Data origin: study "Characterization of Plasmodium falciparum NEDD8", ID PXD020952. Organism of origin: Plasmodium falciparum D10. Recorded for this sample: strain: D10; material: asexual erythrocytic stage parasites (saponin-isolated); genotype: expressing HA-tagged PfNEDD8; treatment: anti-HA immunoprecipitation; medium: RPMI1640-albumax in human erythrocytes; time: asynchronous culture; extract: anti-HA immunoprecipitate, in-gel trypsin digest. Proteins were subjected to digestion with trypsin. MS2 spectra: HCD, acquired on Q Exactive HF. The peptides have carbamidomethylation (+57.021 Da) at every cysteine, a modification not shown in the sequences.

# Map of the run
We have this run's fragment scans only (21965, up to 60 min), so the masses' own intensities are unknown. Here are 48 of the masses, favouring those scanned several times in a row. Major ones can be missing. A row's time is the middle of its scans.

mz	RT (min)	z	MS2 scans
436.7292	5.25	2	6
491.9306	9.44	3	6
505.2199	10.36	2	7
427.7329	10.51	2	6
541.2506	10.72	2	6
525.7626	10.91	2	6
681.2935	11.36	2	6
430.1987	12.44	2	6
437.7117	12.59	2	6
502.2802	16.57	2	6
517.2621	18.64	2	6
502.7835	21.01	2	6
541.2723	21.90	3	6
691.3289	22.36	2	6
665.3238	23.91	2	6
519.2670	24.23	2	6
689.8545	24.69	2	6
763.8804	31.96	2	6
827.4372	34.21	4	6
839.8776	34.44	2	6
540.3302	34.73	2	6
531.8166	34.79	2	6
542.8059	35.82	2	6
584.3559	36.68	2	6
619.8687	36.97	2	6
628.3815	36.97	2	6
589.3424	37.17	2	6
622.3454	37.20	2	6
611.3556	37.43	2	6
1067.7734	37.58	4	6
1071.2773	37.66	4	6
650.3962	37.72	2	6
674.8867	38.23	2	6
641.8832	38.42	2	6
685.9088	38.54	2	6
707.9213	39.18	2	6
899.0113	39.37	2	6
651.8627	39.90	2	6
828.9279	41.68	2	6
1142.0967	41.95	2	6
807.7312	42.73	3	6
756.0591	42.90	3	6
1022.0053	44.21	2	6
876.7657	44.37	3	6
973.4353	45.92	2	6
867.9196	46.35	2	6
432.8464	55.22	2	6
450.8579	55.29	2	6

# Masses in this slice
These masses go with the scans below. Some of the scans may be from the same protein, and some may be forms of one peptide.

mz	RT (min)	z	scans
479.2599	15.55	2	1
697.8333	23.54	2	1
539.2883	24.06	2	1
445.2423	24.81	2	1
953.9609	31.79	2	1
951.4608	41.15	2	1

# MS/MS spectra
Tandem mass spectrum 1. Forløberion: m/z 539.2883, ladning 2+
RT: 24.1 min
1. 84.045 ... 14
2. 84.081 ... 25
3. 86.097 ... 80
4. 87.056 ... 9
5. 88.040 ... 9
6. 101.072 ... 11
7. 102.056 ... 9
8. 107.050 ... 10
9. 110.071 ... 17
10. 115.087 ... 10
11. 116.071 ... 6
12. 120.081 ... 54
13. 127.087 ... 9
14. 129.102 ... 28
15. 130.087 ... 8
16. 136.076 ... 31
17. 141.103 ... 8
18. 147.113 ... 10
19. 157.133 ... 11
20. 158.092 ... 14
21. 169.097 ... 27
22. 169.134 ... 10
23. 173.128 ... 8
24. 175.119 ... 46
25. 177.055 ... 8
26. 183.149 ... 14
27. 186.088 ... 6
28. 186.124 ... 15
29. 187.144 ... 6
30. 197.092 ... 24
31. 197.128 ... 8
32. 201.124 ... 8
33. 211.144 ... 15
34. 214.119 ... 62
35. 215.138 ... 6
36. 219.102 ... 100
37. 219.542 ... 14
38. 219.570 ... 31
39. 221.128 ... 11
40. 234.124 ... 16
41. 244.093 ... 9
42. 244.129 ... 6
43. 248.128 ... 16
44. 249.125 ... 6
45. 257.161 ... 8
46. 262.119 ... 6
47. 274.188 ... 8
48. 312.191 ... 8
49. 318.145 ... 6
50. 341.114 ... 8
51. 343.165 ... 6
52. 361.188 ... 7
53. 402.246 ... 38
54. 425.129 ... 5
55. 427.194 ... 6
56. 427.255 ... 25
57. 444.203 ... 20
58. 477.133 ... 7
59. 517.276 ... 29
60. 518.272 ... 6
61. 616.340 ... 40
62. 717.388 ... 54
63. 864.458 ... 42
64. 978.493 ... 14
Matched peaks:
84.045  immonium Q-NH3
87.056  immonium N
88.040  immonium D
101.072  immonium Q
120.081  immonium F
158.092  y1-NH3
175.119  y1
186.124  a2
197.092  b2-NH3
214.119  b2
257.161  y2-NH3
274.188  y2
361.188  b3
402.246  y3
517.276  y4
616.340  y5
717.388  y6
864.458  y7
978.493  y8
Interpretation: VNFTVDQVR
Reliability: confident
From: Elongation factor 2 (PF3D7_1451100, Q8IKW5)

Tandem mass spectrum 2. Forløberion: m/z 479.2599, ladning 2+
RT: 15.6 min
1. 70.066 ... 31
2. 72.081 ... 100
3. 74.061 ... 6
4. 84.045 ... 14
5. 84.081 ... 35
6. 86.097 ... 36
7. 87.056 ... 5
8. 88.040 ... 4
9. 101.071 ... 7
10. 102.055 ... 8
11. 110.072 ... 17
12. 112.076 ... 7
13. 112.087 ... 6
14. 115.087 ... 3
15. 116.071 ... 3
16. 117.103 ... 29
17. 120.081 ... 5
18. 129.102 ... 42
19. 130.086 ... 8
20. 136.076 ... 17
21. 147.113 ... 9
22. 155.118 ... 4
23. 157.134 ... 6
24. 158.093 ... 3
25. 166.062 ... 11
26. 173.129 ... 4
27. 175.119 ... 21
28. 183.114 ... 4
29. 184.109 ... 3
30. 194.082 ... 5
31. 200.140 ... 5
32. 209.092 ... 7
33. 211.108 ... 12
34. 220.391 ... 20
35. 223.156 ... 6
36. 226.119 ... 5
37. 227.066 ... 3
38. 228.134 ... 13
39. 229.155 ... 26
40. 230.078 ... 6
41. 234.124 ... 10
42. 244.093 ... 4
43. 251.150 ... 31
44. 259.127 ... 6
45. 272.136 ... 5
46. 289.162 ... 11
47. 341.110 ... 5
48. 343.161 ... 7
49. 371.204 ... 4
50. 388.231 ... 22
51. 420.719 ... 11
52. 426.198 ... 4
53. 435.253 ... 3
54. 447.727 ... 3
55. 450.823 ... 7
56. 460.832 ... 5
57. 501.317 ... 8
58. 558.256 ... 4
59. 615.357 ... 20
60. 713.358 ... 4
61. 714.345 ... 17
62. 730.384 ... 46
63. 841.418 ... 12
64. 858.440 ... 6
Matched peaks:
72.081  immonium V
84.045  immonium Q-NH3
86.097  immonium L/I
87.056  immonium N
88.040  immonium D
101.071  immonium Q
112.087  immonium R-NH3
158.093  y1-NH3
175.119  y1
200.140  a2
211.108  b2-NH3
228.134  b2
230.078  int. DN
244.093  int. QD
272.136  y2-NH3
289.162  y2
343.161  b3
371.204  y3-NH3
388.231  y3
420.719  y7-H2O++
501.317  y4
615.357  y5
713.358  y6-NH3
730.384  y6
841.418  y7-NH3
858.440  y7
Interpretation: VQDNIVNR
Reliability: confident
From: Pfg27/25 (Pfg 27-25, Q27336)

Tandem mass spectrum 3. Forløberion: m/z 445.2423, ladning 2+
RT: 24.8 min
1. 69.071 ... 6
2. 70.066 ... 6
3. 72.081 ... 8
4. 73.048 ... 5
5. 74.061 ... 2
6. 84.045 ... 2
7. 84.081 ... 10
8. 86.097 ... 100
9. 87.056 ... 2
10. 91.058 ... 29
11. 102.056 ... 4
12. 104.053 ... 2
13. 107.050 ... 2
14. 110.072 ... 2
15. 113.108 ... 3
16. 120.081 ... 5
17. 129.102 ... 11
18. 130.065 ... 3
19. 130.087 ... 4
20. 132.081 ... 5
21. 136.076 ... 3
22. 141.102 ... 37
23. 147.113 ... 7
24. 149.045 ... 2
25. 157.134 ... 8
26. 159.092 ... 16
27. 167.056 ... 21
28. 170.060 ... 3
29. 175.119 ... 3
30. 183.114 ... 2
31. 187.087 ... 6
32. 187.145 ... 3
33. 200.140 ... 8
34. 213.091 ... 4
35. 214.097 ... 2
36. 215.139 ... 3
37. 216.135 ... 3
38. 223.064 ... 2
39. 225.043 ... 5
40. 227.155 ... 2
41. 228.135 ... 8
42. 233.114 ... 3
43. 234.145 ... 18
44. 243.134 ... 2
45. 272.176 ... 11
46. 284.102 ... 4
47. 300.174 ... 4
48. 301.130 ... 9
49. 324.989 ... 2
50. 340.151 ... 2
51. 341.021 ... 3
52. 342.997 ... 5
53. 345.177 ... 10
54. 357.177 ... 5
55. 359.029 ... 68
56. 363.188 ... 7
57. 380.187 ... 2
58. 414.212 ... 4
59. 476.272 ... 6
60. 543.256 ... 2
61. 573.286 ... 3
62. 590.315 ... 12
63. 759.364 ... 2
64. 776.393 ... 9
Matched peaks:
84.045  immonium E-H2O
84.081  immonium K-NH3
86.097  immonium L/I
87.056  immonium N
102.056  immonium E
129.102  y1-H2O
130.087  y1-NH3
147.113  y1
159.092  immonium W
216.135  y2-H2O
234.145  y2
272.176  a2
300.174  b2
345.177  y3-H2O
357.177  int. NLE
363.188  y3
380.187  y6-NH3++
414.212  b3
476.272  y4
543.256  int. WNLE
573.286  y5-NH3
590.315  y5
759.364  y6-NH3
776.393  y6
Interpretation: IWNLESK
Reliability: confident
From: Receptor for activated c kinase (PF3D7_0826700, Q8IBA0)

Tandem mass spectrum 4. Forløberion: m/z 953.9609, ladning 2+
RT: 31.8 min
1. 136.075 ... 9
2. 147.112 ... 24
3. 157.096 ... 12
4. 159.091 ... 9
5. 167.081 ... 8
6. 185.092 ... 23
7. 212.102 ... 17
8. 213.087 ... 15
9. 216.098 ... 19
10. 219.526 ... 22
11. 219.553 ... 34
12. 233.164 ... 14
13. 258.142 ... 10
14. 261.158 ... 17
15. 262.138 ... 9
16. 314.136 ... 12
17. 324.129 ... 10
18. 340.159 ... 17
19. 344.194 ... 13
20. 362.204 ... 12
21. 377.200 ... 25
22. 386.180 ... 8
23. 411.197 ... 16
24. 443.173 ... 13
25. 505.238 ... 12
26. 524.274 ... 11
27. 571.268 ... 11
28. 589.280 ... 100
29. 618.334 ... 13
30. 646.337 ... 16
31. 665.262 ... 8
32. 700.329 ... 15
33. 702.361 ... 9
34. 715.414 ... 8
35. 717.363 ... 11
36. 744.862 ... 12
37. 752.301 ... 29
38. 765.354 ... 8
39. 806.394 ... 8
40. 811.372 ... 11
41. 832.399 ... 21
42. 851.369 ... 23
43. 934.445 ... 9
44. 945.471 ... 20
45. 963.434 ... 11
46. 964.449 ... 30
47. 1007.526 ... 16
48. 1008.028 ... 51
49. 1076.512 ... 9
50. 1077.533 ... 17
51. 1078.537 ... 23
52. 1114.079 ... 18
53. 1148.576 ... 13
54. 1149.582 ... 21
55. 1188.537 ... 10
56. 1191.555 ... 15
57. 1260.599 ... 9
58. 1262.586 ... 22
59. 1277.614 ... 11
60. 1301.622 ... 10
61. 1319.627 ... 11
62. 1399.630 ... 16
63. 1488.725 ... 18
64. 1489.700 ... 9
Matched peaks:
147.112  y1
159.091  immonium W
262.138  y2
505.238  y4
665.262  y5
744.862  y13++
752.301  y6
851.369  y7
964.449  y8
1077.533  y9
1148.576  y10
1260.599  y11-NH3
1277.614  y11
1488.725  y13
Interpretation: FSPSPNQ(+0.98)AIIVSCGWDK
Reliability: leaning
Not ruled out: FSPSPNQAIIVSCGWDK via the M+1 peak [doubtful]; FSPSPN(+0.98)QAIIVSCGWDK [doubtful]
From: Receptor for activated c kinase (PF3D7_0826700, Q8IBA0)

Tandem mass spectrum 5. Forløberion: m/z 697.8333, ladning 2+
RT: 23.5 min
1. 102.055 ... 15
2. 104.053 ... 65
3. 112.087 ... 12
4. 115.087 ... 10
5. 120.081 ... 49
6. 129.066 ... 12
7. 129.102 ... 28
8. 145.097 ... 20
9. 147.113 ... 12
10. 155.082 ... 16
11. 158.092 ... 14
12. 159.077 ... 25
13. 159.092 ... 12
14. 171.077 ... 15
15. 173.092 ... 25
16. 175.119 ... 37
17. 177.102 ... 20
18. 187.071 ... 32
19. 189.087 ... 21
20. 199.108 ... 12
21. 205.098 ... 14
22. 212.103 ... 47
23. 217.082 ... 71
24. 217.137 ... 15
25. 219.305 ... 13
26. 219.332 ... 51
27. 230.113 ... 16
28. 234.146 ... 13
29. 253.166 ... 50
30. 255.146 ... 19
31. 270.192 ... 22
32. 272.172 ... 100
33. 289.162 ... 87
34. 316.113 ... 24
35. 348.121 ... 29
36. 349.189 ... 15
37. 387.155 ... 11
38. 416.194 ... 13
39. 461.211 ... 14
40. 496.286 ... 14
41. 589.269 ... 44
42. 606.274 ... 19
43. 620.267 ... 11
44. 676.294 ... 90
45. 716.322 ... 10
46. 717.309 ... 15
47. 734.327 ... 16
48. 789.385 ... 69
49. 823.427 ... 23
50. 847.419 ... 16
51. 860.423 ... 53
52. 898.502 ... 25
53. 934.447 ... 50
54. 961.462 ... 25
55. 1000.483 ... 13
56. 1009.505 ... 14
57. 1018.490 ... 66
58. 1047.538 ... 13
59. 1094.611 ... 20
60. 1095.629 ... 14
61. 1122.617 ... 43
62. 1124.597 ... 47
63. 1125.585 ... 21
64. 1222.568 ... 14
Matched peaks:
102.055  immonium E
104.053  immonium M
129.102  y1-H2O
147.113  y1
189.087  a2
217.082  b2
234.146  y2
348.121  b3
461.211  b4
606.274  y5
716.322  y6-H2O
717.309  y6-NH3
734.327  y6
789.385  b7
847.419  y7
934.447  y8
1047.538  y9
Interpretation: TDMLSIQNEESK
Reliability: tentative
Not ruled out: TDMLSLQNEESK [tentative]
The sequence fits with Ile and with Leu.
From: Rhoptry-associated protein 1 (C5HEV6)

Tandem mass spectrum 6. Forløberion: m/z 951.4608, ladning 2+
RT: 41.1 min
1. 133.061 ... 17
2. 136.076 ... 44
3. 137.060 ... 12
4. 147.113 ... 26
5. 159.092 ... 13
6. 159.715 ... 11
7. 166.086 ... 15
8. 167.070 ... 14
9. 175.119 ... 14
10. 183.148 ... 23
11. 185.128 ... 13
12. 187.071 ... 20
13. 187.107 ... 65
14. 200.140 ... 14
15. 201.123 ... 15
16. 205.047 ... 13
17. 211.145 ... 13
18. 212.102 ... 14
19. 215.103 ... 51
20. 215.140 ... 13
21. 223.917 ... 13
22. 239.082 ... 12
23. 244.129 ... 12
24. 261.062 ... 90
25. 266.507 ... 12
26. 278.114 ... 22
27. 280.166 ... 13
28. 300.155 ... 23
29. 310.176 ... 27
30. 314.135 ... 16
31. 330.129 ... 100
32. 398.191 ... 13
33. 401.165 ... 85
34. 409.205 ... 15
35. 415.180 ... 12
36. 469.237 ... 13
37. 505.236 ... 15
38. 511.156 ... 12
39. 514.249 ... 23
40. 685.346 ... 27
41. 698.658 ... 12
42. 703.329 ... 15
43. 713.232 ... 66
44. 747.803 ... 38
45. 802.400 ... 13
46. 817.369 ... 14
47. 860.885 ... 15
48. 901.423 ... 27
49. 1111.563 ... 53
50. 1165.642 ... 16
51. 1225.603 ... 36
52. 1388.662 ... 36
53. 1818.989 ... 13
Matched peaks:
136.076  immonium Y
147.113  y1
183.148  int. PL-CO
185.128  int. AL
187.071  int. DA
187.107  a2
201.123  int. LS
211.145  int. PL
212.102  int. NP
215.103  b2
278.114  int. YN
300.155  int. DAL
310.176  y2
330.129  b3
401.165  b4
514.249  b5
685.346  y5
703.329  int. PLSEFE
901.423  y7
1111.563  y9
1225.603  y10
1388.662  y11
Interpretation: DVDALYNPLSEFEVYK
Reliability: confident
From: Choline kinase (PF3D7_1401800, Q8IM71)

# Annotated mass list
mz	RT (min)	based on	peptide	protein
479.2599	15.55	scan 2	VQDNIVNR	Pfg 27-25
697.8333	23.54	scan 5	TDMLSIQNEESK (I or L uncertain)	Rhoptry-associated protein 1 (C5HEV6)
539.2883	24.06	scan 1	VNFTVDQVR	Elongation factor 2 (Q8IKW5)
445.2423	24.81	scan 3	IWNLESK	Receptor for activated c kinase (Q8IBA0)
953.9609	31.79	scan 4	FSPSPNQ(+0.98)AIIVSCGWDK (modification uncertain)	Receptor for activated c kinase (Q8IBA0)
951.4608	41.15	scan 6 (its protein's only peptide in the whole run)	DVDALYNPLSEFEVYK	Choline kinase (Q8IM71) (rests on one peptide)

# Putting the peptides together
- Scans 3 and 4: 2 peptides of Receptor for activated c kinase (PF3D7_0826700, Q8IBA0). These scans cover residues 165-181 and 267-273 of its 323 residues.